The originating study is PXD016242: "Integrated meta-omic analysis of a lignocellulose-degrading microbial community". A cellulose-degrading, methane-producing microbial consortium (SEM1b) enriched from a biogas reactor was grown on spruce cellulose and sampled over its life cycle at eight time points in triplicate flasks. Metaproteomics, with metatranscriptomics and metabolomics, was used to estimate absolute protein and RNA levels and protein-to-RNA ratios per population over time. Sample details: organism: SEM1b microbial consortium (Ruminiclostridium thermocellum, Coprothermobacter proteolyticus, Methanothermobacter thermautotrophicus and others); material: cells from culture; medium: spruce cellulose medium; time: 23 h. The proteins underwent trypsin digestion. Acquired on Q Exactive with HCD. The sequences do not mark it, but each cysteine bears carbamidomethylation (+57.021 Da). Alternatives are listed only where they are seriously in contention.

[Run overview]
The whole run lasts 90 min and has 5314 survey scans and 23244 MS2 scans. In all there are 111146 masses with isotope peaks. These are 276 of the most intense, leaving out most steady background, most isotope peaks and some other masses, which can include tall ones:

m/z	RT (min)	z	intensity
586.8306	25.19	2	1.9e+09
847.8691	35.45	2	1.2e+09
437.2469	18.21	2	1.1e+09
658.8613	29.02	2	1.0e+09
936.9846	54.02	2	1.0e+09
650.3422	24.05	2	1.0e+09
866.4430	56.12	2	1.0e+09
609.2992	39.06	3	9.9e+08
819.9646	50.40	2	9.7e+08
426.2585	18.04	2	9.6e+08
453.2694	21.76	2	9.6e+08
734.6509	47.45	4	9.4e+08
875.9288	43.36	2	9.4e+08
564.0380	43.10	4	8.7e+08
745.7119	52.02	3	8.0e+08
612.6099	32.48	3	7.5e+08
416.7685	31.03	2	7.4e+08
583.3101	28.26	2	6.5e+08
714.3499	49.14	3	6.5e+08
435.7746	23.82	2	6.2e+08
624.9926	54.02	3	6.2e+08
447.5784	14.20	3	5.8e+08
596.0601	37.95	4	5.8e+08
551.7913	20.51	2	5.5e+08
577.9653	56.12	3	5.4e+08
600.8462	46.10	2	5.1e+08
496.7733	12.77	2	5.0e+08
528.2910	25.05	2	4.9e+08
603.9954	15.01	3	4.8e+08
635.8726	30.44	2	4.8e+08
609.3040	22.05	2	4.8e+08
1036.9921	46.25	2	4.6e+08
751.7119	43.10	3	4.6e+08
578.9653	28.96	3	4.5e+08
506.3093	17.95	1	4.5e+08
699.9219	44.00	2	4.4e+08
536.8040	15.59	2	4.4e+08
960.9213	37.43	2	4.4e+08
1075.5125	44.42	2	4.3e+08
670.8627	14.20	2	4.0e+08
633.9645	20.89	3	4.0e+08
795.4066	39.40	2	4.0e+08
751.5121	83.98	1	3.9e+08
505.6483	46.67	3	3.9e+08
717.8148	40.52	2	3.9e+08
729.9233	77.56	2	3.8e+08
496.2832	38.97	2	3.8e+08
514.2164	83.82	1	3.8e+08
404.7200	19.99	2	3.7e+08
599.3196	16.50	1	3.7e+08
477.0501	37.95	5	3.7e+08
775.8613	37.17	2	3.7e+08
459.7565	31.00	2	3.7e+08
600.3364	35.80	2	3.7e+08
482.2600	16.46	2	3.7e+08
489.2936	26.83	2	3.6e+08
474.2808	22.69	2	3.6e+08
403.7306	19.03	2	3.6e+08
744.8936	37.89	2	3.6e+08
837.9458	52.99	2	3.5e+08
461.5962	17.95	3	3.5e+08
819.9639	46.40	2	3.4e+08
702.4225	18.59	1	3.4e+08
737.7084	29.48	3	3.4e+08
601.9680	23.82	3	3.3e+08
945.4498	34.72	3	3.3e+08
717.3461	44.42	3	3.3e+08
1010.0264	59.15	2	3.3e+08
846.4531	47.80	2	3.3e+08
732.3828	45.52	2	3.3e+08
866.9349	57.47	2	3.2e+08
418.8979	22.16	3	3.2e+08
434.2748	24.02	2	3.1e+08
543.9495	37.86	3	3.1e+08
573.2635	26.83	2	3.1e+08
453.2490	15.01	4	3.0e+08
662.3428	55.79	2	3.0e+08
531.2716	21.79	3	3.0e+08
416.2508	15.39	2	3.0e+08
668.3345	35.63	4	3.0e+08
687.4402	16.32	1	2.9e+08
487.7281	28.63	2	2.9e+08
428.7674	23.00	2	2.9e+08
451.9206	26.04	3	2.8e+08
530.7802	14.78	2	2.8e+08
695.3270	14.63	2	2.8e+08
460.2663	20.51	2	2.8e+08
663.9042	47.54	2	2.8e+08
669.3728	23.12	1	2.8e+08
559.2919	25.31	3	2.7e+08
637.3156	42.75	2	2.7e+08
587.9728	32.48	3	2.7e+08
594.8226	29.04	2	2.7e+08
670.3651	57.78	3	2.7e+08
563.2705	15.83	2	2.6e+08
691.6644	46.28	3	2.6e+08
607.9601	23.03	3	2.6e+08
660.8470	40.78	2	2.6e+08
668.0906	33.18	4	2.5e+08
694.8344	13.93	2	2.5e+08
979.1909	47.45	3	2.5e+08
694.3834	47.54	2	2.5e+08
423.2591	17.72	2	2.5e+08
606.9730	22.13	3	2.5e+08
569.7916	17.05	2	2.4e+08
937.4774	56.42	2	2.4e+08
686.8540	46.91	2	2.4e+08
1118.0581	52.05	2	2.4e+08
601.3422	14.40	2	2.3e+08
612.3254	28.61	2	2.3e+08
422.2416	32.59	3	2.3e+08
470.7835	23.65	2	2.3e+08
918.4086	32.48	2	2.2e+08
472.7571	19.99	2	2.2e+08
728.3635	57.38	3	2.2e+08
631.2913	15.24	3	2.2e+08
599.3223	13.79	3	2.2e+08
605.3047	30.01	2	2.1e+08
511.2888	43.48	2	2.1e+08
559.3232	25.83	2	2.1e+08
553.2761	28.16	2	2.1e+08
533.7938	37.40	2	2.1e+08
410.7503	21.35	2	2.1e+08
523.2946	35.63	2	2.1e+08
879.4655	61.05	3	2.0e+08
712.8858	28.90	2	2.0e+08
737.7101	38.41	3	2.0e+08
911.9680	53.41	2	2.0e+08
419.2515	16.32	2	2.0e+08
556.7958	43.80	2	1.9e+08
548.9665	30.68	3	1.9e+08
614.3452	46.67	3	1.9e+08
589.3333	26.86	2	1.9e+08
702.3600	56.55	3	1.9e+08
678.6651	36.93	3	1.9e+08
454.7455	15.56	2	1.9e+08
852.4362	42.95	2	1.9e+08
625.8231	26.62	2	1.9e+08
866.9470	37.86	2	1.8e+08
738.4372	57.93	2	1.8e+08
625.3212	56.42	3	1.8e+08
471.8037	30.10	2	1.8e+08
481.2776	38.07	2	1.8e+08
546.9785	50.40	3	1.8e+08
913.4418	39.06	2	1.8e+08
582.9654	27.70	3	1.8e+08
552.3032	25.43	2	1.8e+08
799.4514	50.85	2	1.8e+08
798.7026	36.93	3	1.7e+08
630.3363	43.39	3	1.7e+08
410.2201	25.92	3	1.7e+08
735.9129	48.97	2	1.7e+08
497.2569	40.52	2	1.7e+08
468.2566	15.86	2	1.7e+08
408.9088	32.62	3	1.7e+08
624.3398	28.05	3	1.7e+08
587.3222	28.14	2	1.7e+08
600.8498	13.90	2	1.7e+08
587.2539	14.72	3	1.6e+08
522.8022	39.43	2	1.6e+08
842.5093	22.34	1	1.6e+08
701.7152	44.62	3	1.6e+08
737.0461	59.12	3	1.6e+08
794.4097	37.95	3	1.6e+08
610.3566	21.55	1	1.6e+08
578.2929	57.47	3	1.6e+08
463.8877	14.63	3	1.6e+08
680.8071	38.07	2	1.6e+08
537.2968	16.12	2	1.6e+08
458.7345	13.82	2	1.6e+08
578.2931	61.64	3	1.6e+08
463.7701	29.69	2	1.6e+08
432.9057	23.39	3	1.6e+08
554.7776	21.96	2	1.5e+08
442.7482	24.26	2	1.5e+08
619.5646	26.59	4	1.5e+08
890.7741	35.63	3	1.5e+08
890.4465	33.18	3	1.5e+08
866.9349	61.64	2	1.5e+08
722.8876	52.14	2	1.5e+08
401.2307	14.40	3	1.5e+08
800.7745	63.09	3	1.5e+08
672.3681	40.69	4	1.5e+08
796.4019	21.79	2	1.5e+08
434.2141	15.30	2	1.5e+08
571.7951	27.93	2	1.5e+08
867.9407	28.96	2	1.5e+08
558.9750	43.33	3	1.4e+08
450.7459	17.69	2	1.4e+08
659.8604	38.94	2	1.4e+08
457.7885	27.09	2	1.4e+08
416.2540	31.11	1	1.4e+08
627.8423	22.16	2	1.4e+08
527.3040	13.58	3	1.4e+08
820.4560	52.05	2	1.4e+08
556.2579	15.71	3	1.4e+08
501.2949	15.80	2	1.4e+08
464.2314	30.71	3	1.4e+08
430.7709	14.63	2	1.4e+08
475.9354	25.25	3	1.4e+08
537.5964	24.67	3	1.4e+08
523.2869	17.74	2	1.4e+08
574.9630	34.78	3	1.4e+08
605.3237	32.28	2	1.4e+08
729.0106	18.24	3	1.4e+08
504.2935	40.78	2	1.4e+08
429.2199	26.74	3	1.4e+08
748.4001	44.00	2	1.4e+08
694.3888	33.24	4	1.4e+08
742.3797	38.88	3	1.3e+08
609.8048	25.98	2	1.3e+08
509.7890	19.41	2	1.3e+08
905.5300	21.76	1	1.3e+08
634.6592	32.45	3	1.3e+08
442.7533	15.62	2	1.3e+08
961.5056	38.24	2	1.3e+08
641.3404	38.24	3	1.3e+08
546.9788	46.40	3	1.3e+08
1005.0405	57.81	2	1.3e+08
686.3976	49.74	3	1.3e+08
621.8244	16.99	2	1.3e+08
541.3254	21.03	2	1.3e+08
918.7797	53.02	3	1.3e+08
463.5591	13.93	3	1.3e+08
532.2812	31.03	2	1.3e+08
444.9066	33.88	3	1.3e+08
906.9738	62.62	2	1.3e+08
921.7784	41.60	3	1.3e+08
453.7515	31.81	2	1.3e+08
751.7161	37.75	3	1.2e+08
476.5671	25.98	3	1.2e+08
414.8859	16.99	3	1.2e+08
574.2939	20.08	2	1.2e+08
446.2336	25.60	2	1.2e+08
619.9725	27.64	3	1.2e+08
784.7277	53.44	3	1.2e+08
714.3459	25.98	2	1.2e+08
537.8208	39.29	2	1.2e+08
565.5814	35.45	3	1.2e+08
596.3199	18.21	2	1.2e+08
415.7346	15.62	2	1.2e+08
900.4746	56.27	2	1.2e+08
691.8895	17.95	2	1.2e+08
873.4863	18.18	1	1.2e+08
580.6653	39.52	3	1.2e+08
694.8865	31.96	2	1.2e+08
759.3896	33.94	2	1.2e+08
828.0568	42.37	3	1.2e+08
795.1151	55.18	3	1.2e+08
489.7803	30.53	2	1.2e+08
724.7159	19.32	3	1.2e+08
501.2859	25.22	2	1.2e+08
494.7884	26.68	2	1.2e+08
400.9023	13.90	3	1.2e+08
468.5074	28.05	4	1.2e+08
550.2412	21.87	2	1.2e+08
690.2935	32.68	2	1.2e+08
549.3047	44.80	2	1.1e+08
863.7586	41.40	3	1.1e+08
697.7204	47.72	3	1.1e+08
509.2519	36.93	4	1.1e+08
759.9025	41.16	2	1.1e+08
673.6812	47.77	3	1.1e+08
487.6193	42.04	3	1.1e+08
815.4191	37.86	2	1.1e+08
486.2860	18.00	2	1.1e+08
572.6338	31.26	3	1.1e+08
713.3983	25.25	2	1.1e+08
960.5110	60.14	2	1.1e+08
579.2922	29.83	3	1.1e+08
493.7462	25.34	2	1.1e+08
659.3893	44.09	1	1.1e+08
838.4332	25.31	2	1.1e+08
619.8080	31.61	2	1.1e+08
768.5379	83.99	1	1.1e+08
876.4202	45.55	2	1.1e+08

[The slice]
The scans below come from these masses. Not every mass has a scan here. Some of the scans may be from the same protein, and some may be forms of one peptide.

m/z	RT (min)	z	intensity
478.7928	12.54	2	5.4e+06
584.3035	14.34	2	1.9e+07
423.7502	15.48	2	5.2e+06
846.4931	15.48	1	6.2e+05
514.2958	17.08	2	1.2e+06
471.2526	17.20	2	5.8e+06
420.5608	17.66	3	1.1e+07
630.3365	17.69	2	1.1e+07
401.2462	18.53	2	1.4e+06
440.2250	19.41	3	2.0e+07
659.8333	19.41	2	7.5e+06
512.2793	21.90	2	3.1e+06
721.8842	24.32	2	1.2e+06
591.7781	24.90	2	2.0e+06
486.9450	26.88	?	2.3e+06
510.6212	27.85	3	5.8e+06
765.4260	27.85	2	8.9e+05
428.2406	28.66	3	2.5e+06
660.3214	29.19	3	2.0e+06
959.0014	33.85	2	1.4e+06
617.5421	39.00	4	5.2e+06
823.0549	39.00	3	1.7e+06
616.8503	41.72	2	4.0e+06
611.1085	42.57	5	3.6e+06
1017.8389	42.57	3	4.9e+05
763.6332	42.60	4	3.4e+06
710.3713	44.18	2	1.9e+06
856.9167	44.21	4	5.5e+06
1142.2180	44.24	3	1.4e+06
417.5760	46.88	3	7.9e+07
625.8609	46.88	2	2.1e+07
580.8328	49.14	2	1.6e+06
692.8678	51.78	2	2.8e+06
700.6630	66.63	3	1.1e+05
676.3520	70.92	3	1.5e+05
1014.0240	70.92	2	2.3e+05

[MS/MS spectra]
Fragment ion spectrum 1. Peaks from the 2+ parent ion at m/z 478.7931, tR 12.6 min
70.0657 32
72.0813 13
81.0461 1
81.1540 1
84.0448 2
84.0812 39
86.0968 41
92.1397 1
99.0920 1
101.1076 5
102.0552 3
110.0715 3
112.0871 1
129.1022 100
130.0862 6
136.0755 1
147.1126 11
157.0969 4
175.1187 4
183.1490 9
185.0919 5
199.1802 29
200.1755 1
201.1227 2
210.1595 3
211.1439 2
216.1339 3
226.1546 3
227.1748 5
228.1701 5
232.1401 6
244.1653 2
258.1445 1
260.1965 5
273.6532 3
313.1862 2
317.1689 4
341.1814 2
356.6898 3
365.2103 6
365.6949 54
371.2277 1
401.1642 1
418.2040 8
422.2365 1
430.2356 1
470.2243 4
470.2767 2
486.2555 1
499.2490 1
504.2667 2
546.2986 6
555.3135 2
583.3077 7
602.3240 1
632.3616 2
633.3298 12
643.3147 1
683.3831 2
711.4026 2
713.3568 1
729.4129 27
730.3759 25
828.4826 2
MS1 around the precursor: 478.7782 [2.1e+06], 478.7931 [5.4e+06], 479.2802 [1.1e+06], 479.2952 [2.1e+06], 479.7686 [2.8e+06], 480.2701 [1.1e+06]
Interpretation: KVPKDEIK
Assignment confidence: 99%
From: ABC transporter related protein (Cthe_1862, A3DGK4, Acetivibrio thermocellus)
Assignments: y1 (147.11) | y2 (260.20) | y4 (504.27) | y5 (632.36) | y6 (729.41) | y6++ (365.21) | y7 (828.48) | b2 (228.17) | y1-H2O (129.10) | y1-NH3 (130.09) | y3-H2O (371.23) | y4-H2O (486.26) | y6-H2O (711.40) | b2-H2O (210.16) | b2-NH3 (211.14) | a1 (101.11) | a2 (200.18) | precursor-NH3++ (470.28) | internal PKD (341.18) | internal PKDE (470.22) | internal PKDEI (583.31) | imm(P) (70.07) | imm(V) (72.08) | imm(E-H2O) (84.04) | imm(K-NH3) (84.08) | imm(L/I) (86.10) | imm(E) (102.06)

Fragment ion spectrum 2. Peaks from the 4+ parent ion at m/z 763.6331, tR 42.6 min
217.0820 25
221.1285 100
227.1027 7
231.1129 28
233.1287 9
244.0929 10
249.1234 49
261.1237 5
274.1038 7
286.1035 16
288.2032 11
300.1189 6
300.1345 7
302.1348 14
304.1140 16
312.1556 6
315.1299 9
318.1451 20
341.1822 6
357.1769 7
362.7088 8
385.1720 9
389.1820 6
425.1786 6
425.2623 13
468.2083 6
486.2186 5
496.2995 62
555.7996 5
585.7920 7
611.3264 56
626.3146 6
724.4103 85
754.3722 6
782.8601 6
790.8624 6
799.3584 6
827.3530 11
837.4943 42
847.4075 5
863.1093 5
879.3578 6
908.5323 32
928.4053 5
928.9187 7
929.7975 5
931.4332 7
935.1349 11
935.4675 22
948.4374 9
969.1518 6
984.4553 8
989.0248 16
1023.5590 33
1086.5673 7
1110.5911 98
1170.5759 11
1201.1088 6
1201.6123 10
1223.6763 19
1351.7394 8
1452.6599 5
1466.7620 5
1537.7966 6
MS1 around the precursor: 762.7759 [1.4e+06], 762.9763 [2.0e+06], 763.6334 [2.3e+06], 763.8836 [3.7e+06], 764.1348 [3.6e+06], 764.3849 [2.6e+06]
Interpretation: FTSESVTEGHPDKVADQISDAILDAHLR
Assignment confidence: 99%
From: S-adenosylmethionine synthase (metK, B5Y952, Coprothermobacter proteolyticus)
Assignments: y2 (288.20) | y3 (425.26) | y4 (496.30) | y5 (611.33) | y6 (724.41) | y6++ (362.71) | y7 (837.49) | y8 (908.53) | y9 (1023.56) | y10 (1110.59) | y10++ (555.80) | y11 (1223.68) | y12 (1351.74) | y13 (1466.76) | y14 (1537.80) | y18++ (989.02) | y22++ (1201.11) | y24+++ (863.11) | y26+++ (935.13) | b2 (249.12) | b2-H2O (231.11) | b3-H2O (318.15) | a2 (221.13) | internal SE (217.08) | internal DQ (244.09) | internal SDA (274.10) | internal SES-H2O (286.10) | internal SES (304.11) | internal ADQ (315.13) | internal PDK (341.18) | internal DQI (357.18) | internal TEGH (425.18) | internal PDKVAD (626.31) | y26+++ iso1 (935.47) | y22++ iso1 (1201.61)

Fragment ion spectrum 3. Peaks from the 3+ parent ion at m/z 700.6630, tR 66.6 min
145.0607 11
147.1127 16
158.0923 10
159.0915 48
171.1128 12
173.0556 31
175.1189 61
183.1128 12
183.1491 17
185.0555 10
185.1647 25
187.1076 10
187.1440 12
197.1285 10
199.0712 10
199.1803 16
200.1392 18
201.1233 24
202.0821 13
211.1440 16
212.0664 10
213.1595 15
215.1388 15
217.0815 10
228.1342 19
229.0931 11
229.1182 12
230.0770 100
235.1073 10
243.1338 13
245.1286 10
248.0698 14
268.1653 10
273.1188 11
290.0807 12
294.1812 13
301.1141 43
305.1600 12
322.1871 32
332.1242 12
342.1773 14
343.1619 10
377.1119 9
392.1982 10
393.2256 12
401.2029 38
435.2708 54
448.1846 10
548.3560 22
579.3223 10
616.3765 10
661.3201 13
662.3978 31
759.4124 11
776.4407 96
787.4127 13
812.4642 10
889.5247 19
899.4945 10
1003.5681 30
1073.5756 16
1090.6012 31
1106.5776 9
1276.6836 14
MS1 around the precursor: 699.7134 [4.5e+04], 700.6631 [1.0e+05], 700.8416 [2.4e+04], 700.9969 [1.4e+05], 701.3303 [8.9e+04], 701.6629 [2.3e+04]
Interpretation: DGGAFSCEWSNINNILFR
Assignment confidence: 99%
From: endo-1,4-beta-xylanase (Cthe_2972, A3DJP0, Acetivibrio thermocellus)
Assignments: y1 (175.12) | y2 (322.19) | y3 (435.27) | y4 (548.36) | y5 (662.40) | y6 (776.44) | y7 (889.52) | y8 (1003.57) | y9 (1090.60) | y10 (1276.68) | b2 (173.06) | b3 (230.08) | b4 (301.11) | b5 (448.18) | y1-NH3 (158.09) | y2-NH3 (305.16) | y6-NH3 (759.41) | y9-NH3 (1073.58) | b3-H2O (212.07) | a2 (145.06) | a3 (202.08) | a4 (273.12) | internal NI-CO (200.14) | internal NI (228.13) | internal NN (229.09) | internal FS (235.11) | internal SC (248.07) | internal CE (290.08) | internal NIN (342.18) | internal SCE (377.11) | imm(W) (159.09)

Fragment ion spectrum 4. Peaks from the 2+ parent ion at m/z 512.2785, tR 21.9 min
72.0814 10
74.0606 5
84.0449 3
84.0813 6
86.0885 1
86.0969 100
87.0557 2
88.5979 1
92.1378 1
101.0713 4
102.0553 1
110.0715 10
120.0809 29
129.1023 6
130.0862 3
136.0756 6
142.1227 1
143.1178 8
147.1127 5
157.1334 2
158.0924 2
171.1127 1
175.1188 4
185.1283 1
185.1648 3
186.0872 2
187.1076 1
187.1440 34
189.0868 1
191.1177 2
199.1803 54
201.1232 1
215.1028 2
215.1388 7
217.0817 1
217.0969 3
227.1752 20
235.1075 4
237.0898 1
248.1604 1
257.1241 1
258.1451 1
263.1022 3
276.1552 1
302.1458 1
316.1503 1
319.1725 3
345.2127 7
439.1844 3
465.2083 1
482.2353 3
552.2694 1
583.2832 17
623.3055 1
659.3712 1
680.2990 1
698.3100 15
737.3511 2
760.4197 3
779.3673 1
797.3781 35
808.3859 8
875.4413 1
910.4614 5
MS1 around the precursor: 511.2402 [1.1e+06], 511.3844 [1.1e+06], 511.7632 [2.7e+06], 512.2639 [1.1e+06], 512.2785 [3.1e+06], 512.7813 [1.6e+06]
Interpretation: IIVDTYGSR
Assignment confidence: 99%
From: S-adenosylmethionine synthase (metK, B5Y952, Coprothermobacter proteolyticus)
Assignments: y1 (175.12) | y3 (319.17) | y4 (482.24) | y5 (583.28) | y6 (698.31) | y7 (797.38) | y8 (910.46) | b2 (227.18) | y1-NH3 (158.09) | y3-NH3 (302.15) | y4-NH3 (465.21) | y6-H2O (680.30) | y7-H2O (779.37) | a2 (199.18) | internal VD-CO (187.11) | internal DT-CO (189.09) | internal VD (215.10) | internal DT (217.08) | internal VDT (316.15) | imm(V) (72.08) | imm(T) (74.06) | imm(L/I) (86.10) | imm(Y) (136.08)

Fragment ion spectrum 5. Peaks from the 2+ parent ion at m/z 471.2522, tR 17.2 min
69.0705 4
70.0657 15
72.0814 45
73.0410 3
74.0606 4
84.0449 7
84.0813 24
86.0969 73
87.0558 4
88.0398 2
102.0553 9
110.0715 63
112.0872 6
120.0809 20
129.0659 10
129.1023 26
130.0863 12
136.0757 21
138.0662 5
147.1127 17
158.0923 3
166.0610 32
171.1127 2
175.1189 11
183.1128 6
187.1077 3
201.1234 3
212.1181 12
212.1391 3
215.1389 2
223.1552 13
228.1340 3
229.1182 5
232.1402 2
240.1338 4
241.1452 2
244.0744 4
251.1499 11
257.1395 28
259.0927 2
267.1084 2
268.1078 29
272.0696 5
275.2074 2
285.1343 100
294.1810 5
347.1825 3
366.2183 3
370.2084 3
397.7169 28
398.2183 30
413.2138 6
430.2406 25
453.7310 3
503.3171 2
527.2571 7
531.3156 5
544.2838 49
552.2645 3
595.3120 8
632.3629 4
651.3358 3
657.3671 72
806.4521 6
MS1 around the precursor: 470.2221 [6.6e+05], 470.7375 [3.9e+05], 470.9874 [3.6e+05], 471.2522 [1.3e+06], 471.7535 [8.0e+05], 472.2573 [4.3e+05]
Interpretation: FHINPTGR
Assignment confidence: 99%
From: S-adenosylmethionine synthase (metK, B5Y952, Coprothermobacter proteolyticus)
Assignments: y1 (175.12) | y2 (232.14) | y4 (430.24) | y5 (544.28) | y6 (657.37) | y7++ (397.72) | b2 (285.13) | b3 (398.22) | y1-NH3 (158.09) | y4-NH3 (413.21) | y5-NH3 (527.26) | a2 (257.14) | internal HI-CO (223.16) | internal IN (228.13) | internal HI (251.15) | imm(P) (70.07) | imm(T) (74.06) | imm(L/I) (86.10) | imm(N) (87.06) | imm(H) (110.07) | imm(R-NH3) (112.09) | imm(F) (120.08)

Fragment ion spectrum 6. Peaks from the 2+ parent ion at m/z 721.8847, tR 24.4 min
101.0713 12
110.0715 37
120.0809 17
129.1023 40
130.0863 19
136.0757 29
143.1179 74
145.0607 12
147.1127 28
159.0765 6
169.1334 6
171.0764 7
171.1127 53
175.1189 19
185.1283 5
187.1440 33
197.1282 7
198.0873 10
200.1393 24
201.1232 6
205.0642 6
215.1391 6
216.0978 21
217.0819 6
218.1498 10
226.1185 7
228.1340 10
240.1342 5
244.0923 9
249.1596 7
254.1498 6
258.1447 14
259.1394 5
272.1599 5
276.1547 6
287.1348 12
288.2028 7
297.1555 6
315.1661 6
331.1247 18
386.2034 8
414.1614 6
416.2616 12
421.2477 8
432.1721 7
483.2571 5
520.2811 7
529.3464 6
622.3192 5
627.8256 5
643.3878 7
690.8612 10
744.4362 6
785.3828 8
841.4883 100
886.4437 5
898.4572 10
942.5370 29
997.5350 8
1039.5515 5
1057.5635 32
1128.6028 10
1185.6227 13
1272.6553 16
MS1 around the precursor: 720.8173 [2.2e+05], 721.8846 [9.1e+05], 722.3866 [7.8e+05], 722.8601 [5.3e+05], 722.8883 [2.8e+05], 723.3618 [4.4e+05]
Interpretation: VASGADTPTNIQLR
Assignment confidence: 99%
From: endo-1,4-beta-xylanase (Cthe_2972, A3DJP0, Acetivibrio thermocellus)
Assignments: y1 (175.12) | y2 (288.20) | y3 (416.26) | y4 (529.35) | y5 (643.39) | y6 (744.44) | y7 (841.49) | y7++ (421.25) | y8 (942.54) | y9 (1057.56) | y10 (1128.60) | y11 (1185.62) | y12 (1272.66) | b2 (171.11) | b3 (258.14) | b4 (315.17) | b5 (386.20) | y9-H2O (1039.55) | y9-H2O++ (520.28) | y12-H2O++ (627.83) | b3-H2O (240.13) | b4-H2O (297.16) | a2 (143.12) | internal SG (145.06) | internal AS (159.08) | internal TN-H2O (198.09) | internal NI-CO (200.14) | internal TN (216.10) | internal DT (217.08) | internal NI (228.13) | internal GAD (244.09) | internal ASGA (287.13) | internal SGAD (331.12) | imm(Q) (101.07)

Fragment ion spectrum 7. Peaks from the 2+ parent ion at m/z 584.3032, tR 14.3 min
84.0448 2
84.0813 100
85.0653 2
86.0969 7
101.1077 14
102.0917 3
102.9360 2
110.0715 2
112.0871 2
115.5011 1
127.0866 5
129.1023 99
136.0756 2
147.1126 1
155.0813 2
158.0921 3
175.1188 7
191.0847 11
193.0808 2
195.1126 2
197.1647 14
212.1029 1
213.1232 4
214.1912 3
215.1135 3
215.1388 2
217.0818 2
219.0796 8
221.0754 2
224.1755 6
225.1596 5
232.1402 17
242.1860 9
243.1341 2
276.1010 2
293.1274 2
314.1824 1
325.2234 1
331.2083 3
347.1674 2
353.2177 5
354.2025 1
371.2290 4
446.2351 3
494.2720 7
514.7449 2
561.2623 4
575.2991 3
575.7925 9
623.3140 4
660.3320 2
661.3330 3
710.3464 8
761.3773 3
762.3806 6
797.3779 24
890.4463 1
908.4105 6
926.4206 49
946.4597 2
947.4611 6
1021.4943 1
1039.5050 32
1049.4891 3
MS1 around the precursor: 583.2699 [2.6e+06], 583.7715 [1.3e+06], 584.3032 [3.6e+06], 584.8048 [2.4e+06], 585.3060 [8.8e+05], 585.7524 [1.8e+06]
Interpretation: KLESSEYVGR
Assignment confidence: 99%
From: ABC transporter related protein (Cthe_1862, A3DGK4, Acetivibrio thermocellus)
Assignments: y1 (175.12) | y2 (232.14) | y3 (331.21) | y4 (494.27) | y5 (623.31) | y6 (710.35) | y7 (797.38) | y8 (926.42) | y9 (1039.51) | b2 (242.19) | b3 (371.23) | y1-NH3 (158.09) | y2-NH3 (215.11) | y3-NH3 (314.18) | y6-NH3++ (347.17) | y8-H2O (908.41) | y9-H2O (1021.49) | b2-H2O (224.18) | b2-NH3 (225.16) | b3-H2O (353.22) | b3-NH3 (354.20) | a1 (101.11) | a2 (214.19) | precursor-H2O++ (575.30) | precursor-NH3++ (575.79) | internal LE-CO (215.14) | internal ES (217.08) | internal LE (243.13) | imm(E-H2O) (84.04) | imm(K-NH3) (84.08) | imm(L/I) (86.10) | imm(R-NH3) (112.09) | imm(Y) (136.08)

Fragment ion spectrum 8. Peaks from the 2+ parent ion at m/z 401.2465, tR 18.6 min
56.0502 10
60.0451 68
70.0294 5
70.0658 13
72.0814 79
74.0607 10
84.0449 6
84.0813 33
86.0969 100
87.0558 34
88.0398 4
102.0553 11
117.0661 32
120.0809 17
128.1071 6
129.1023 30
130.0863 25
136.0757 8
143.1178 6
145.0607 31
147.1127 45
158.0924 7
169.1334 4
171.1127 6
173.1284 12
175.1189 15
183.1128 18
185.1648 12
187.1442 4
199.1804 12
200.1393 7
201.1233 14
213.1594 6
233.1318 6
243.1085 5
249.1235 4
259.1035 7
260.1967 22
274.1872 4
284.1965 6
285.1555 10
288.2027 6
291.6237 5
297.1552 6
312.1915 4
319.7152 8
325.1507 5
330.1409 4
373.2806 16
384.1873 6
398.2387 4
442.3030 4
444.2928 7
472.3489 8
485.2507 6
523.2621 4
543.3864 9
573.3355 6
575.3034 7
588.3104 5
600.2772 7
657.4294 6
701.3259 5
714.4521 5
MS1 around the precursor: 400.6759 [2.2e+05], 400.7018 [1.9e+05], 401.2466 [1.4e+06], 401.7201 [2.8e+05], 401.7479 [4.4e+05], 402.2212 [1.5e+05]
Interpretation: SGNAVLLK
Assignment confidence: 99%
From: Gamma-glutamyl phosphate reductase (proA, L7VK82, Thermoclostridium stercorarium)
Assignments: y1 (147.11) | y2 (260.20) | y3 (373.28) | y4 (472.35) | y5 (543.39) | y6 (657.43) | y7 (714.45) | b2 (145.06) | b3 (259.10) | b4 (330.14) | y1-H2O (129.10) | y1-NH3 (130.09) | a1 (60.05) | a2 (117.07) | internal AV-CO (143.12) | internal AV (171.11) | internal VL-CO (185.16) | internal VL (213.16) | internal GNA (243.11) | internal AVL (284.20) | internal NAV (285.16) | internal NAVL (398.24) | imm(V) (72.08) | imm(K-NH3) (84.08) | imm(L/I) (86.10) | imm(N) (87.06)

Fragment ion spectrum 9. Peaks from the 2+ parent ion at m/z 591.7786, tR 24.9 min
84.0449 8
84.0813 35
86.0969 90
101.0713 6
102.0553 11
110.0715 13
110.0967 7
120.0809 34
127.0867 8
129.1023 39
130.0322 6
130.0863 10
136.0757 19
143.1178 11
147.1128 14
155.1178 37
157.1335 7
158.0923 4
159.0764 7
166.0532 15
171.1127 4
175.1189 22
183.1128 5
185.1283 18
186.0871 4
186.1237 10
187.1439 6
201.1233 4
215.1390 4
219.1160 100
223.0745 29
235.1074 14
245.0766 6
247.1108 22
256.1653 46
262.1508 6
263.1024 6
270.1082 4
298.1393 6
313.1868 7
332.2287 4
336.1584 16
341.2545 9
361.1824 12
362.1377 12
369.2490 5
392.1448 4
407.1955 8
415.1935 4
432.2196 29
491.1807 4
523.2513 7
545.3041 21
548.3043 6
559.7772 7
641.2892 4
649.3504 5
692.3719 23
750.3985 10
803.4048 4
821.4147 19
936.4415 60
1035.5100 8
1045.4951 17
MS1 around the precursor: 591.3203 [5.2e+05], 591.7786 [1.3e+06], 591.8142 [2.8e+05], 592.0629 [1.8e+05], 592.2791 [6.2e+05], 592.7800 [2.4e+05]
Interpretation: M[+15.9949]VDEFIAGER
Assignment confidence: 99%
From: Inositol-3-phosphate synthase (DNK57_05655, A0A842YPJ7, Methanothermobacter thermautotrophicus)
Assignments: y1 (175.12) | y3 (361.18) | y4 (432.22) | y5 (545.30) | y6 (692.37) | y7 (821.41) | y8 (936.44) | y9 (1035.51) | b2 (247.11) | b3 (362.14) | b4 (491.18) | y1-NH3 (158.09) | y4-NH3 (415.19) | y7-H2O (803.40) | b2-CH4SO (183.11) | b3-CH4SO (298.14) | a2 (219.12) | precursor-CH4SO++ (559.78) | internal IA-CO (157.13) | internal IA (185.13) | internal DE (245.08) | internal DEF (392.14) | imm(E-H2O) (84.04) | imm(L/I) (86.10) | imm(E) (102.06) | imm(F) (120.08)

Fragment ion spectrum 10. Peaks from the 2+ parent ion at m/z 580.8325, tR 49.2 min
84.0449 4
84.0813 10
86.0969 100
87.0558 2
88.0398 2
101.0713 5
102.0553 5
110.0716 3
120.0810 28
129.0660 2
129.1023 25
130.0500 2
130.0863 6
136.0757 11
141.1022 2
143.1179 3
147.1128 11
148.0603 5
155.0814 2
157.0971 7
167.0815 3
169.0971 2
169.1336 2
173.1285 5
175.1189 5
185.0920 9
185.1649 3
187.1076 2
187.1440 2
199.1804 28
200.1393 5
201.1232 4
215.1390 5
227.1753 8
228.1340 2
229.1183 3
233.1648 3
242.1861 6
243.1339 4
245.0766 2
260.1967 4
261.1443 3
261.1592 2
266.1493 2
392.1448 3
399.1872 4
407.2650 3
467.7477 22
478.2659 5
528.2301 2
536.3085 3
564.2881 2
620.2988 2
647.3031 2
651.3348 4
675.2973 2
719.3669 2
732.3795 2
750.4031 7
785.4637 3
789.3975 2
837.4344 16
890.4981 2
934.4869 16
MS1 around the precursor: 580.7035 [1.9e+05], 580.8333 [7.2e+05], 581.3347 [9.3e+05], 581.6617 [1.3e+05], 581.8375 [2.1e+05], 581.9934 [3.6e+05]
Interpretation: LLPSVDEFLK
Assignment confidence: 99%
From: L-seryl-tRNA(Sec) selenium transferase (selA, B5Y751, Coprothermobacter proteolyticus)
Assignments: y1 (147.11) | y2 (260.20) | y3 (407.27) | y4 (536.31) | y5 (651.33) | y6 (750.40) | y7 (837.43) | y8 (934.49) | y8++ (467.75) | b2 (227.18) | y1-H2O (129.10) | y1-NH3 (130.09) | y2-H2O (242.19) | a2 (199.18) | internal PS-CO (157.10) | internal PS-H2O (167.08) | internal SV-H2O (169.10) | internal PS (185.09) | internal SV (187.11) | internal FL-CO (233.16) | internal DE (245.08) | internal FL (261.16) | internal DEF (392.14) | internal PSVD (399.19) | internal PSVDE (528.23) | internal PSVDEF (675.30) | imm(E-H2O) (84.04) | imm(K-NH3) (84.08) | imm(L/I) (86.10) | imm(D) (88.04) | imm(E) (102.06) | imm(F) (120.08)

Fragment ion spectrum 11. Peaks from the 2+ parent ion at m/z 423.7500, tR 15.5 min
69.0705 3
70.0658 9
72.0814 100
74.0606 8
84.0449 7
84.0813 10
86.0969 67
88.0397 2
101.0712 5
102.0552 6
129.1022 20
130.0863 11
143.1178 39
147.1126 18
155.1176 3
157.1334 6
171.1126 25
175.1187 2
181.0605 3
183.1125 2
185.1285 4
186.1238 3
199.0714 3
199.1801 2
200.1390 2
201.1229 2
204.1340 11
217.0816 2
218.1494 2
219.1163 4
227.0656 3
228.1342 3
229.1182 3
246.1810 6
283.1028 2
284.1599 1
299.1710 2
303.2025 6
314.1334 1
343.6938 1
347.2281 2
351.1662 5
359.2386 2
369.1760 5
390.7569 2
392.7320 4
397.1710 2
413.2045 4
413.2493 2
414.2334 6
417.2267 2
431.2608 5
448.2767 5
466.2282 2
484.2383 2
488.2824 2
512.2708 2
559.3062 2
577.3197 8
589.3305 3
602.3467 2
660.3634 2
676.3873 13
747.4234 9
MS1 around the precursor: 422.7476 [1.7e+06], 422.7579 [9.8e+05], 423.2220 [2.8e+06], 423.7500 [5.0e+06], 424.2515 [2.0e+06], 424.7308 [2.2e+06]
Interpretation: VAVETTVK
Assignment confidence: 99%
From: S-adenosylmethionine synthase (metK, B5Y952, Coprothermobacter proteolyticus)
Assignments: y1 (147.11) | y2 (246.18) | y3 (347.23) | y4 (448.28) | y5 (577.32) | y6 (676.39) | y7 (747.42) | b2 (171.11) | y1-H2O (129.10) | y1-NH3 (130.09) | y5-H2O (559.31) | a2 (143.12) | internal TV-H2O (183.11) | internal TV (201.12) | internal VE (229.12) | imm(V) (72.08) | imm(T) (74.06) | imm(E-H2O) (84.04) | imm(K-NH3) (84.08) | imm(E) (102.06)

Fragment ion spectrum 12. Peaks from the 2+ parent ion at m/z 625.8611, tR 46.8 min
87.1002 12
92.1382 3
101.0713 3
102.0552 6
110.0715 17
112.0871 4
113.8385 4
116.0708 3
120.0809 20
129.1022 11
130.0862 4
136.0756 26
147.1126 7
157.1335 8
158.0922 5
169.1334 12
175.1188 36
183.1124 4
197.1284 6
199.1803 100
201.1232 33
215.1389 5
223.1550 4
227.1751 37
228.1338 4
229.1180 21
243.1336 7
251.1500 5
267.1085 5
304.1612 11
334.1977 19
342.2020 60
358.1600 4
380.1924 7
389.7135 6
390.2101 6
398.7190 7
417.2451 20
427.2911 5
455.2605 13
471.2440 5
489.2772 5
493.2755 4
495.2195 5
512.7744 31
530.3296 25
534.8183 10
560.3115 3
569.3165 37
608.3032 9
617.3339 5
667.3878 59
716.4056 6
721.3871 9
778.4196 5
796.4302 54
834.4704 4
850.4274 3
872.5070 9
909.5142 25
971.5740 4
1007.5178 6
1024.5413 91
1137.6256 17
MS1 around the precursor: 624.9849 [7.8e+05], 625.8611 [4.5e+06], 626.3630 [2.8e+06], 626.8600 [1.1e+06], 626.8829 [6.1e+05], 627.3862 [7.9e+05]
Interpretation: ILDIEHLLER
Assignment confidence: 99%
From: ABC transporter related protein (Cthe_1862, A3DGK4, Acetivibrio thermocellus)
Assignments: y1 (175.12) | y2 (304.16) | y3 (417.25) | y4 (530.33) | y5 (667.39) | y5++ (334.20) | y6 (796.43) | y6++ (398.72) | y7 (909.51) | y7++ (455.26) | y8 (1024.54) | y8++ (512.77) | y9 (1137.63) | y9++ (569.32) | b2 (227.18) | b3 (342.20) | b6 (721.39) | b7 (834.47) | y1-NH3 (158.09) | y6-H2O (778.42) | y6-H2O++ (389.71) | y6-NH3++ (390.21) | y8-NH3 (1007.52) | y9-H2O++ (560.31) | a2 (199.18) | internal LD-CO (201.12) | internal IE-CO (215.14) | internal HL-CO (223.16) | internal LD (229.12) | internal IE (243.13) | internal HL (251.15) | internal EH (267.11) | internal DIE (358.16) | internal IEH (380.19) | internal LDIE (471.24) | internal IEHL (493.28) | internal DIEH (495.22) | imm(E) (102.06) | imm(H) (110.07) | imm(R-NH3) (112.09)

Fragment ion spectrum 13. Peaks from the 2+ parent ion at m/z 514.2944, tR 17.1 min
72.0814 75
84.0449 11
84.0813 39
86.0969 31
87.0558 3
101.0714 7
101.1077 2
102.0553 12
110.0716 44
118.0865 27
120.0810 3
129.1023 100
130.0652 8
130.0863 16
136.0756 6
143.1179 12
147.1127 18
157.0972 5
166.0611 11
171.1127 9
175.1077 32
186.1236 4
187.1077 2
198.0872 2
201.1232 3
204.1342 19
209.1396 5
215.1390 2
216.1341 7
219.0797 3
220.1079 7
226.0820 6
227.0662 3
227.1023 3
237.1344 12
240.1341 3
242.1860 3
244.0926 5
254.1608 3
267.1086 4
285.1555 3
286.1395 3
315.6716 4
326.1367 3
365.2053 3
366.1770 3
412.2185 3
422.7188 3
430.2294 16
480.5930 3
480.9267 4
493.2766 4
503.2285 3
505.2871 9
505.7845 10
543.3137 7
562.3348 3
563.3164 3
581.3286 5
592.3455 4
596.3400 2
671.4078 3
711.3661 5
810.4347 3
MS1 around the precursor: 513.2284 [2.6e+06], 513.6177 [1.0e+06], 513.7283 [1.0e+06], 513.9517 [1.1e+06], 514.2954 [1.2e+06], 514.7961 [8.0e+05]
Interpretation: QDIKLPEGK
Assignment confidence: 99%
From: ABC transporter related protein (Cthe_1862, A3DGK4, Acetivibrio thermocellus)
Assignments: y1 (147.11) | y2 (204.13) | y4 (430.23) | y5 (543.31) | y6 (671.41) | b2 (244.09) | y1-H2O (129.10) | y1-NH3 (130.09) | y2-H2O (186.12) | y2-NH3 (187.11) | y4-H2O (412.22) | b2-H2O (226.08) | b2-NH3 (227.07) | b5-NH3 (581.33) | a1 (101.07) | precursor-H2O++ (505.29) | precursor-NH3++ (505.78) | imm(E-H2O) (84.04) | imm(K-NH3) (84.08) | imm(L/I) (86.10) | imm(K) (101.11) | imm(E) (102.06)

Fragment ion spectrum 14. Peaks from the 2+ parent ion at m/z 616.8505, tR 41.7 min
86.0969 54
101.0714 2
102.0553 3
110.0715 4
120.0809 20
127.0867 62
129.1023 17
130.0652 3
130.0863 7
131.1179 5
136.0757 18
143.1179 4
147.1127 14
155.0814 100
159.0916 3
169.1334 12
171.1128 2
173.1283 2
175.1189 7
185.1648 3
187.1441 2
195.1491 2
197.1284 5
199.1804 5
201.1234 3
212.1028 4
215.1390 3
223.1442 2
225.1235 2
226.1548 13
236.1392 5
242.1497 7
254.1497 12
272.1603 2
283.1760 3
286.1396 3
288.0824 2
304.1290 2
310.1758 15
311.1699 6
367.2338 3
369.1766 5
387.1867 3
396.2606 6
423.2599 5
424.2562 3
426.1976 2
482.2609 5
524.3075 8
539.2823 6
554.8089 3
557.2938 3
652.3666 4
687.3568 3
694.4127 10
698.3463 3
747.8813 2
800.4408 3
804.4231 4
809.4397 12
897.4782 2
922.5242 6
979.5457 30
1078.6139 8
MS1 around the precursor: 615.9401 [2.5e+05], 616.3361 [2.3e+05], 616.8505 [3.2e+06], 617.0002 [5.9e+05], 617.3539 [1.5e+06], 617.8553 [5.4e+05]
Interpretation: GPVGLDGLTIYK
Assignment confidence: 99%
From: Gamma-glutamyl phosphate reductase (proA, L7VK82, Thermoclostridium stercorarium)
Assignments: y1 (147.11) | y2 (310.18) | y3 (423.26) | y4 (524.31) | y6 (694.41) | y7 (809.44) | y8 (922.52) | y9 (979.55) | y10 (1078.61) | b2 (155.08) | b3 (254.15) | b4 (311.17) | b5 (424.26) | b6 (539.28) | y1-H2O (129.10) | y1-NH3 (130.09) | b3-H2O (236.14) | a2 (127.09) | a3 (226.15) | a4 (283.18) | a5 (396.26) | internal GL-CO (143.12) | internal PV-CO (169.13) | internal GL (171.11) | internal LT-CO (187.14) | internal PV (197.13) | internal LT (215.14) | internal GLT (272.16) | internal GLD (286.14) | internal PVGL (367.23) | internal DGLT (387.19) | internal PVGLD (482.26) | imm(L/I) (86.10) | imm(Y) (136.08)

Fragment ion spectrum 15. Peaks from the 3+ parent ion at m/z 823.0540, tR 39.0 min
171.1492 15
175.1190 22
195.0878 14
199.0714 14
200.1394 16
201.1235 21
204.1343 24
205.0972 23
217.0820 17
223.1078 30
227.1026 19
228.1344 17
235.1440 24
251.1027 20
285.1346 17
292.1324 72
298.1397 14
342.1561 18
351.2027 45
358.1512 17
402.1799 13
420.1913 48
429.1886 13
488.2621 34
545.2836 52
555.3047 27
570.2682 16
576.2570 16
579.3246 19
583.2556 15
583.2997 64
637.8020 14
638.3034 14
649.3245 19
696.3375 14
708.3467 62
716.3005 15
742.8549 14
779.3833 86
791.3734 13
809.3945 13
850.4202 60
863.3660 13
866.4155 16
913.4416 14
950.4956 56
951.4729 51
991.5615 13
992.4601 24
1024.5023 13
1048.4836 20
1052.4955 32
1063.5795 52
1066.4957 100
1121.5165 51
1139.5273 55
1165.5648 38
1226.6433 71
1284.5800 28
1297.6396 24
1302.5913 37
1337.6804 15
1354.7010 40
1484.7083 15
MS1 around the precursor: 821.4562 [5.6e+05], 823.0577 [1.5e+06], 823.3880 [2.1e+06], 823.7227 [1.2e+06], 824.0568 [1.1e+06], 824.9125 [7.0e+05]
Interpretation: FGLQHPEGWSYVDTAAYGHFGK
Assignment confidence: 99%
From: S-adenosylmethionine synthase (metK, B5Y952, Coprothermobacter proteolyticus)
Assignments: y2 (204.13) | y3 (351.20) | y4 (488.26) | y5 (545.28) | y6 (708.35) | y7 (779.38) | y8 (850.42) | y9 (951.47) | y10 (1066.50) | y11 (1165.56) | b2 (205.10) | b5 (583.30) | b7 (809.39) | b8 (866.42) | b9 (1052.50) | b10 (1139.53) | b10++ (570.27) | b11 (1302.59) | y10-H2O (1048.48) | b10-H2O (1121.52) | b11-H2O (1284.58) | a5 (555.30) | a9 (1024.50) | internal GH (195.09) | internal DT-H2O (199.07) | internal DT (217.08) | internal SY-CO (223.11) | internal PE (227.10) | internal SY (251.10) | internal HF (285.13) | internal GHF (342.16) | internal YGH (358.15) | internal AYGH (429.19)

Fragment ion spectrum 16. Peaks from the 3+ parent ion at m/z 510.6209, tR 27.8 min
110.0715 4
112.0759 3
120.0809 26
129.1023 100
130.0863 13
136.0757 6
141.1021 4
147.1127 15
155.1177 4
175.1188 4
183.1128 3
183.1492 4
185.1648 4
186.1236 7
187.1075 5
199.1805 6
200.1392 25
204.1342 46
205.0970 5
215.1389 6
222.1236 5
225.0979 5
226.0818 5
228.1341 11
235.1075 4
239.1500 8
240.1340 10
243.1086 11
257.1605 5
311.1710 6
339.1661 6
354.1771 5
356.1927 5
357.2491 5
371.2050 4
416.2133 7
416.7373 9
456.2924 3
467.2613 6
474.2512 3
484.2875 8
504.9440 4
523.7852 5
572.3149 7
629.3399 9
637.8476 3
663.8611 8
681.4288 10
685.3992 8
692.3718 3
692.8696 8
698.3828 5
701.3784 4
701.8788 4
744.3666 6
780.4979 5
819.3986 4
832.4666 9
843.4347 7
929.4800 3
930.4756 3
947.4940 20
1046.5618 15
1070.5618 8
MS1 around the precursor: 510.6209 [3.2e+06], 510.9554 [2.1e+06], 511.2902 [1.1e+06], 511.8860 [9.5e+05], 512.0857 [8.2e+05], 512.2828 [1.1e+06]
Interpretation: KQNIVDFLRPDGK
Assignment confidence: 99%
From: S-adenosylmethionine synthase (metK, B5Y952, Coprothermobacter proteolyticus)
Assignments: y1 (147.11) | y2 (204.13) | y4 (416.21) | y5 (572.31) | y6 (685.40) | y7 (832.47) | y7++ (416.74) | y8 (947.49) | y8++ (474.25) | y9 (1046.56) | y9++ (523.79) | y12++ (701.38) | b2 (257.16) | b3 (371.21) | b4 (484.29) | b6 (698.38) | b11++ (663.86) | b12++ (692.37) | y1-H2O (129.10) | y1-NH3 (130.09) | y2-H2O (186.12) | y2-NH3 (187.11) | y8-H2O (929.48) | y8-NH3 (930.48) | y12-NH3++ (692.87) | b2-H2O (239.15) | b2-NH3 (240.13) | b2-H2O++ (120.08) | b3-NH3 (354.18) | b4-NH3 (467.26) | a4 (456.29) | precursor-NH3+++ (504.94) | internal NI-CO (200.14) | internal NI (228.13) | internal QN (243.11) | internal QNI (356.19) | y12++ iso1 (701.88)

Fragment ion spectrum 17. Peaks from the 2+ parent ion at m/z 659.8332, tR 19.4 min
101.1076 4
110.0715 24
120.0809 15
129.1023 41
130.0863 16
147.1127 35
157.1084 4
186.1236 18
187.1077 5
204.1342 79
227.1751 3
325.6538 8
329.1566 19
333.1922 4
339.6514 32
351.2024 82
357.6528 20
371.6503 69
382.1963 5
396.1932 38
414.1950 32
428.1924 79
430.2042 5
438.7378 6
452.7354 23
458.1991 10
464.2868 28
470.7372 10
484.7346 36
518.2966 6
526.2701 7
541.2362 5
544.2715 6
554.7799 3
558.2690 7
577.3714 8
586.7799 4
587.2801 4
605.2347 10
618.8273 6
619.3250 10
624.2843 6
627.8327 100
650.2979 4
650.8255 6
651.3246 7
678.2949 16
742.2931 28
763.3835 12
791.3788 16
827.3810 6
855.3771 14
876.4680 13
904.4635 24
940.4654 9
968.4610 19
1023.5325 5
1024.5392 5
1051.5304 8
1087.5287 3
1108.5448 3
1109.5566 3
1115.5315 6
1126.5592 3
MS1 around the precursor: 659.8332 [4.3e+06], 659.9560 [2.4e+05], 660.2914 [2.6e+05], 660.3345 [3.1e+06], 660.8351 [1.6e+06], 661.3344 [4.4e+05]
Interpretation: RGDEM[+15.9949]HLLFGK
Assignment confidence: 99%
From: ABC transporter related protein (Cthe_1862, A3DGK4, Acetivibrio thermocellus)
Assignments: y1 (147.11) | y2 (204.13) | y3 (351.20) | y4 (464.29) | y5 (577.37) | b3 (329.16) | b4 (458.20) | b5 (605.23) | b6 (742.29) | b6++ (371.65) | b7 (855.38) | b7++ (428.19) | b8 (968.46) | b8++ (484.73) | b9 (1115.53) | b9++ (558.27) | b10++ (586.78) | y1-H2O (129.10) | y1-NH3 (130.09) | y2-H2O (186.12) | y2-NH3 (187.11) | y3-H2O (333.19) | y9-H2O (1087.53) | b5-CH4SO (541.24) | b6-CH4SO (678.29) | b7-CH4SO (791.38) | b8-CH4SO (904.46) | b9-CH4SO (1051.53) | a4 (430.20) | a7 (827.38) | a8 (940.47) | precursor-CH4SO++ (627.83) | precursor-H2O++ (650.83) | precursor-NH3++ (651.32) | internal LL (227.18) | imm(K) (101.11) | imm(H) (110.07) | imm(F) (120.08) | b10++ iso1 (587.28)

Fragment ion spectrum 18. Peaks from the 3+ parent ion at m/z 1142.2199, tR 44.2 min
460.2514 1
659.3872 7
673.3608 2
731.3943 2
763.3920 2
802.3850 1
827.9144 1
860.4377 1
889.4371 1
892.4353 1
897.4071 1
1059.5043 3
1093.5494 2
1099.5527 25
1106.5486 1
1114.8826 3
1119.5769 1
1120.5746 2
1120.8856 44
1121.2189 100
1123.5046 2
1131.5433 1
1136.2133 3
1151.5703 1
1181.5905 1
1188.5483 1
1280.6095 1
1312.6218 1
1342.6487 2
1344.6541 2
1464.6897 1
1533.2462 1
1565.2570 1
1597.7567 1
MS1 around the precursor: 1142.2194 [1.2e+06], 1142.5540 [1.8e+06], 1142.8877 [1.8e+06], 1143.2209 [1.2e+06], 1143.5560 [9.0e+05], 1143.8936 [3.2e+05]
Interpretation: EVVM[+15.9949]GIRPENIRDEEIYLESM[+15.9949]SENVVEGR
Assignment confidence: 90%
From: ABC transporter related protein (Cthe_1862, A3DGK4, Acetivibrio thermocellus)
Assignments: y4 (460.25) | y6 (673.36) | y8 (889.44) | y10 (1123.50) | y22++ (1312.62) | b13++ (763.39) | b14++ (827.91) | b15++ (892.44) | b19++ (1151.57) | y10-CH4SO (1059.50) | y11-CH4SO (1188.55) | y13-CH4SO (1464.69) | y22-CH4SO++ (1280.61) | precursor-CH4SO+++ (1120.89) | precursor-H2O+++ (1136.21) | precursor-CH4SO+++ iso1 (1121.22)

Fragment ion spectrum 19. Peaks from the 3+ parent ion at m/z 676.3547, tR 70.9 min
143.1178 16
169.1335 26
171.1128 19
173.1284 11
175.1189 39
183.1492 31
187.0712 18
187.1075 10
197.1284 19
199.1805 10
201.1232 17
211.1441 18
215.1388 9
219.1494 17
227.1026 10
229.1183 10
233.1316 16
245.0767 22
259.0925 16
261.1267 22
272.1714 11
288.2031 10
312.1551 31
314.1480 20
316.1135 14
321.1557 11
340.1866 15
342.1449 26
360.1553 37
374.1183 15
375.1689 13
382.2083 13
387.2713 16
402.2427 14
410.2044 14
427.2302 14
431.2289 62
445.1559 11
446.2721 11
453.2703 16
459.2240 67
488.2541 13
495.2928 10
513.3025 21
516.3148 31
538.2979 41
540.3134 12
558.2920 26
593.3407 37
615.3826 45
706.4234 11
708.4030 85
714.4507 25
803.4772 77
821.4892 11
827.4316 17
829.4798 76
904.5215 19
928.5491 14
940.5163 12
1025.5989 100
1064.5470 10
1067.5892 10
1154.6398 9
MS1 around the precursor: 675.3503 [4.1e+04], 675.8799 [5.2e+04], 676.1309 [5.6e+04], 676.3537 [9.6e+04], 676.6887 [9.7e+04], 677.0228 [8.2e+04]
Interpretation: [-17.0265]-QTFVVADEEPVDVVEVLR
Assignment confidence: 99%
From: Inositol-3-phosphate synthase (DNK57_05655, A0A842YPJ7, Methanothermobacter thermautotrophicus)
Assignments: y1 (175.12) | y2 (288.20) | y3 (387.27) | y4 (516.31) | y5 (615.38) | y6 (714.45) | y7 (829.48) | y8 (928.55) | y9 (1025.60) | y9++ (513.30) | y10 (1154.64) | b3 (360.16) | b4 (459.22) | b5 (558.29) | b3-H2O (342.14) | a4 (431.23) | internal PVD (312.16) | internal ADE (316.11) | internal DEE (374.12) | internal ADEE (445.16)

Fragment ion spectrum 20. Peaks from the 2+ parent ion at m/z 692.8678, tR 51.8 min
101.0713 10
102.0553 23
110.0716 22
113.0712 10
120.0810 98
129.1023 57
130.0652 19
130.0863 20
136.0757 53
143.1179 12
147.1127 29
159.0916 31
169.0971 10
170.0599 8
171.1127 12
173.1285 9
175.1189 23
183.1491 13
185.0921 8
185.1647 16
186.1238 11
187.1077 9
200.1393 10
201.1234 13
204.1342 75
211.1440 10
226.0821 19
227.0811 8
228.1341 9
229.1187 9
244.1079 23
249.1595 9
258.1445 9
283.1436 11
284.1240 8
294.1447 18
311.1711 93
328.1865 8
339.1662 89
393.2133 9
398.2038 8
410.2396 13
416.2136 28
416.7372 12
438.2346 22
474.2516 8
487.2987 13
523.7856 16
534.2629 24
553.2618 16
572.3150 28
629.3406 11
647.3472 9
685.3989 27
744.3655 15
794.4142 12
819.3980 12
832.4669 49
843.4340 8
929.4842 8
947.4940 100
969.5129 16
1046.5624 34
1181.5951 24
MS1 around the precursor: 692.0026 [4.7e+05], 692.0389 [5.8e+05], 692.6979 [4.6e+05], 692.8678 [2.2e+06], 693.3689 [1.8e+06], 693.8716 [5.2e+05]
Compared with scan 16, the neutral mass is about 145.12 Da lighter. The peaks in common include that scan's y5, y6, y7, y7++, y8, y8++, y9 and y9++. Moved by the same mass: scan 16's b3 to 226.08 (b2 here), b4 to 339.17 (b3 here), b6 to 553.26 (b5 here).
Interpretation: [-17.0265]-QNIVDFLRPDGK
Assignment confidence: 99%
From: S-adenosylmethionine synthase (metK, B5Y952, Coprothermobacter proteolyticus)
Assignments: y1 (147.11) | y2 (204.13) | y4 (416.21) | y5 (572.32) | y6 (685.40) | y7 (832.47) | y7++ (416.74) | y8 (947.49) | y8++ (474.25) | y9 (1046.56) | y9++ (523.79) | b2 (226.08) | b3 (339.17) | b4 (438.23) | b5 (553.26) | b8 (969.51) | b10 (1181.60) | y1-H2O (129.10) | y1-NH3 (130.09) | y2-H2O (186.12) | y2-NH3 (187.11) | y4-H2O (398.20) | y8-H2O (929.48) | a3 (311.17) | a4 (410.24) | internal NI-CO (200.14) | internal NI (228.13) | internal IVD (328.19) | imm(Q) (101.07) | imm(F) (120.08)

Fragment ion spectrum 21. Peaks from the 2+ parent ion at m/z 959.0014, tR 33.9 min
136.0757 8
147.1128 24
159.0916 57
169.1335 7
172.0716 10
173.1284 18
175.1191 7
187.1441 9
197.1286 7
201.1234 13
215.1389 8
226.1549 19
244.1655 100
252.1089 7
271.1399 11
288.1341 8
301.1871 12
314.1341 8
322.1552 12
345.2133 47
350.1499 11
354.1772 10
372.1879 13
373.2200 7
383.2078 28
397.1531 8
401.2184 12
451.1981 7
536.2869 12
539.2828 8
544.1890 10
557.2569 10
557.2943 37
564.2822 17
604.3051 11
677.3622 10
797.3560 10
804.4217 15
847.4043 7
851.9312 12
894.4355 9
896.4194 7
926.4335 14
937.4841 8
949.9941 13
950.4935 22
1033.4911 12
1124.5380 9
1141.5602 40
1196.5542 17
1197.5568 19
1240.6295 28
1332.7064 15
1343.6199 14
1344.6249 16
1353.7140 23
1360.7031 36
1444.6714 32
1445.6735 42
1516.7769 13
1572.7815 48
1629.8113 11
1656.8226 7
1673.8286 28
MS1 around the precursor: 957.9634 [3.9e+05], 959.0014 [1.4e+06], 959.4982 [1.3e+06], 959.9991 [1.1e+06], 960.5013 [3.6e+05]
Interpretation: none found

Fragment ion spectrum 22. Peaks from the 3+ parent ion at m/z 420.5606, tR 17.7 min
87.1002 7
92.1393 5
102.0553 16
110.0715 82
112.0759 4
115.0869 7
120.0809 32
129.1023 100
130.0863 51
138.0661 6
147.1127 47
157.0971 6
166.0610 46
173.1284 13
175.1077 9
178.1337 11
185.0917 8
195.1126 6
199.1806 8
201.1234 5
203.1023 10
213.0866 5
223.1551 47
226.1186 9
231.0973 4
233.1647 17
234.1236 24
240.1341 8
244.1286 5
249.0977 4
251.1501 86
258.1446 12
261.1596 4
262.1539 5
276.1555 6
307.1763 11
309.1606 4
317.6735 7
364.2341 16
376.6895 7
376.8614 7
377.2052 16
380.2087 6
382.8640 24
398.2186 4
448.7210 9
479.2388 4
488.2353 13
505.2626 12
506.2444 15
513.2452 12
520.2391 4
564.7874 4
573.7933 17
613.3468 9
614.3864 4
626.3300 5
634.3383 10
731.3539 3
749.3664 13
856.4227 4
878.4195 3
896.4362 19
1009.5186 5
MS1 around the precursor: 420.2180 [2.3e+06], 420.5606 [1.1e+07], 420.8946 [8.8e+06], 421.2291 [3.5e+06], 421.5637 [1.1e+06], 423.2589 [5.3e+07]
Interpretation: IHLFDKETEK
Assignment confidence: 99%
From: ABC transporter related protein (Cthe_1862, A3DGK4, Acetivibrio thermocellus)
Assignments: y1 (147.11) | y2 (276.16) | y3 (377.21) | y4 (506.24) | y5 (634.34) | y5++ (317.67) | y6 (749.37) | y7 (896.44) | y7++ (448.72) | y8 (1009.52) | y8++ (505.26) | y9++ (573.79) | y9+++ (382.86) | b2 (251.15) | b3 (364.23) | b5 (626.33) | y1-H2O (129.10) | y1-NH3 (130.09) | y2-H2O (258.14) | y4-H2O (488.24) | y5-NH3++ (309.16) | y6-H2O (731.35) | y7-H2O (878.42) | y9-H2O++ (564.79) | a2 (223.16) | internal ET-CO (203.10) | internal ET-H2O (213.09) | internal ET (231.10) | internal LF-CO (233.16) | internal DK (244.13) | internal LF (261.16) | internal HLF (398.22) | internal HLFD (513.25) | internal FDKE (520.24) | imm(E) (102.06) | imm(H) (110.07) | imm(F) (120.08)

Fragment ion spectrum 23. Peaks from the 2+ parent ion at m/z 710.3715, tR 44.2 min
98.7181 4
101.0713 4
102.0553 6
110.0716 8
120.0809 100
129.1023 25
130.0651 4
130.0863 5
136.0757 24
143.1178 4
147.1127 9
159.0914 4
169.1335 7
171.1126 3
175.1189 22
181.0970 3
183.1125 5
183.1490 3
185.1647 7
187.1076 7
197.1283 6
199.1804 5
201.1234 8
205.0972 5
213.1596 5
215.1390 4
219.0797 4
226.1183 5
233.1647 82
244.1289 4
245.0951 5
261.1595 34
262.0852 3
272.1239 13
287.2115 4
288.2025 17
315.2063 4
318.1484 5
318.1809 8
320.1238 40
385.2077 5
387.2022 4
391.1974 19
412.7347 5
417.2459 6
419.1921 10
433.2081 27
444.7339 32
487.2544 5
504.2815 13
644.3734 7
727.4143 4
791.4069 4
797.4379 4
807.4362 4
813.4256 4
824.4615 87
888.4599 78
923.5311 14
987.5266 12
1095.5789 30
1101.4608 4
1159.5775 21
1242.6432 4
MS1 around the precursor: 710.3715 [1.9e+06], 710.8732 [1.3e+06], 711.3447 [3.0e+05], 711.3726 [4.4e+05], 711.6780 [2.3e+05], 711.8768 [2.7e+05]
Interpretation: LFGDVPM[+15.9949]NLELR
Assignment confidence: 99%
From: Inositol-3-phosphate synthase (DNK57_05655, A0A842YPJ7, Methanothermobacter thermautotrophicus)
Assignments: y1 (175.12) | y2 (288.20) | y3 (417.25) | y5 (644.37) | y6 (791.41) | y7 (888.46) | y7++ (444.73) | y8 (987.53) | y10 (1159.58) | b2 (261.16) | b3 (318.18) | b4 (433.21) | y6-CH4SO (727.41) | y6-H2O++ (387.20) | y7-CH4SO (824.46) | y7-CH4SO++ (412.73) | y8-CH4SO (923.53) | y10-CH4SO (1095.58) | y11-CH4SO (1242.64) | a2 (233.16) | internal VP-CO (169.13) | internal VP (197.13) | internal FG (205.10) | internal PM[+15.9949] (245.10) | internal M[+15.9949]N (262.09) | internal GDV (272.12) | internal FGD (320.12) | internal FGDV (419.19) | imm(E) (102.06) | imm(F) (120.08)

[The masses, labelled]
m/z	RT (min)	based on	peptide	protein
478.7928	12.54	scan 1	KVPKDEIK	ABC transporter related protein (A3DGK4)
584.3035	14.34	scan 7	KLESSEYVGR	ABC transporter related protein (A3DGK4)
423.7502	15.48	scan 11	VAVETTVK	metK
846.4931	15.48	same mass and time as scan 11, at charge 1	VAVETTVK	metK
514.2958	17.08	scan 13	QDIKLPEGK	ABC transporter related protein (A3DGK4)
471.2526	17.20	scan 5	FHINPTGR	metK
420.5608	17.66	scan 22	IHLFDKETEK	ABC transporter related protein (A3DGK4)
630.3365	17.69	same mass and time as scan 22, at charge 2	IHLFDKETEK	ABC transporter related protein (A3DGK4)
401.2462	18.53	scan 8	SGNAVLLK	proA
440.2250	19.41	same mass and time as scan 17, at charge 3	RGDEM[+15.9949]HLLFGK	ABC transporter related protein (A3DGK4)
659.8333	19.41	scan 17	RGDEM[+15.9949]HLLFGK	ABC transporter related protein (A3DGK4)
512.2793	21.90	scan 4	IIVDTYGSR	metK
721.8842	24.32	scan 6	VASGADTPTNIQLR	endo-1,4-beta-xylanase (A3DJP0)
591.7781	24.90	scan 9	M[+15.9949]VDEFIAGER	Inositol-3-phosphate synthase (A0A842YPJ7)
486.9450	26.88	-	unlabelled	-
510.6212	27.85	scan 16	KQNIVDFLRPDGK	metK
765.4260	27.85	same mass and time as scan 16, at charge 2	KQNIVDFLRPDGK	metK
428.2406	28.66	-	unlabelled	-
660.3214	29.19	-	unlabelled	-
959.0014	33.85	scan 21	unlabelled	-
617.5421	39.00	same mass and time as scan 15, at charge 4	FGLQHPEGWSYVDTAAYGHFGK	metK
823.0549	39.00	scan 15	FGLQHPEGWSYVDTAAYGHFGK	metK
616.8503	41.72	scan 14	GPVGLDGLTIYK	proA
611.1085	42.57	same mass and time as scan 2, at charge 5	FTSESVTEGHPDKVADQISDAILDAHLR	metK
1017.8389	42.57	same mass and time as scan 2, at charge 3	FTSESVTEGHPDKVADQISDAILDAHLR	metK
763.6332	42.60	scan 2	FTSESVTEGHPDKVADQISDAILDAHLR	metK
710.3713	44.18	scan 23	LFGDVPM[+15.9949]NLELR	Inositol-3-phosphate synthase (A0A842YPJ7)
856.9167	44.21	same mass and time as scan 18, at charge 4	EVVM[+15.9949]GIRPENIRDEEIYLESM[+15.9949]SENVVEGR	ABC transporter related protein (A3DGK4)
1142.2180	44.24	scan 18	EVVM[+15.9949]GIRPENIRDEEIYLESM[+15.9949]SENVVEGR	ABC transporter related protein (A3DGK4)
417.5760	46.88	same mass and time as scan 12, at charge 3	ILDIEHLLER	ABC transporter related protein (A3DGK4)
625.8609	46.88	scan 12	ILDIEHLLER	ABC transporter related protein (A3DGK4)
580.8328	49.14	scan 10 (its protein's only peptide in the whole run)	LLPSVDEFLK	selA (rests on one peptide)
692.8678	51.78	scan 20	[-17.0265]-QNIVDFLRPDGK	metK
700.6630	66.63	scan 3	DGGAFSCEWSNINNILFR	endo-1,4-beta-xylanase (A3DJP0)
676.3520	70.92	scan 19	[-17.0265]-QTFVVADEEPVDVVEVLR	Inositol-3-phosphate synthase (A0A842YPJ7)
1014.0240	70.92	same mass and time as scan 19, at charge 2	[-17.0265]-QTFVVADEEPVDVVEVLR	Inositol-3-phosphate synthase (A0A842YPJ7)

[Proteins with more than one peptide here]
- Scans 1, 7, 12, 13, 17, 18 and 22: 7 peptides of ABC transporter related protein (Cthe_1862, A3DGK4, Acetivibrio thermocellus). These scans cover residues 105-112, 121-130, 250-269, 272-310 and 357-366 of its 370 residues.
- Scans 2, 4, 5, 11, 15, 16 and 20: 7 peptides of S-adenosylmethionine synthase (metK, B5Y952, Coprothermobacter proteolyticus). These scans cover residues 8-35, 42-49, 163-175, 232-239, 256-264 and 356-377 of its 403 residues.
- Scans 3 and 6: 2 peptides of endo-1,4-beta-xylanase (Cthe_2972, A3DJP0, Acetivibrio thermocellus). These scans cover residues 60-77 and 306-319 of its 683 residues.
- Scans 8 and 14: 2 peptides of Gamma-glutamyl phosphate reductase (proA, L7VK82, Thermoclostridium stercorarium). These scans cover residues 137-144 and 389-400 of its 428 residues.
- Scans 9, 19 and 23: 3 peptides of Inositol-3-phosphate synthase (DNK57_05655, A0A842YPJ7, Methanothermobacter thermautotrophicus). These scans cover residues 111-128, 288-299 and 354-363 of its 365 residues.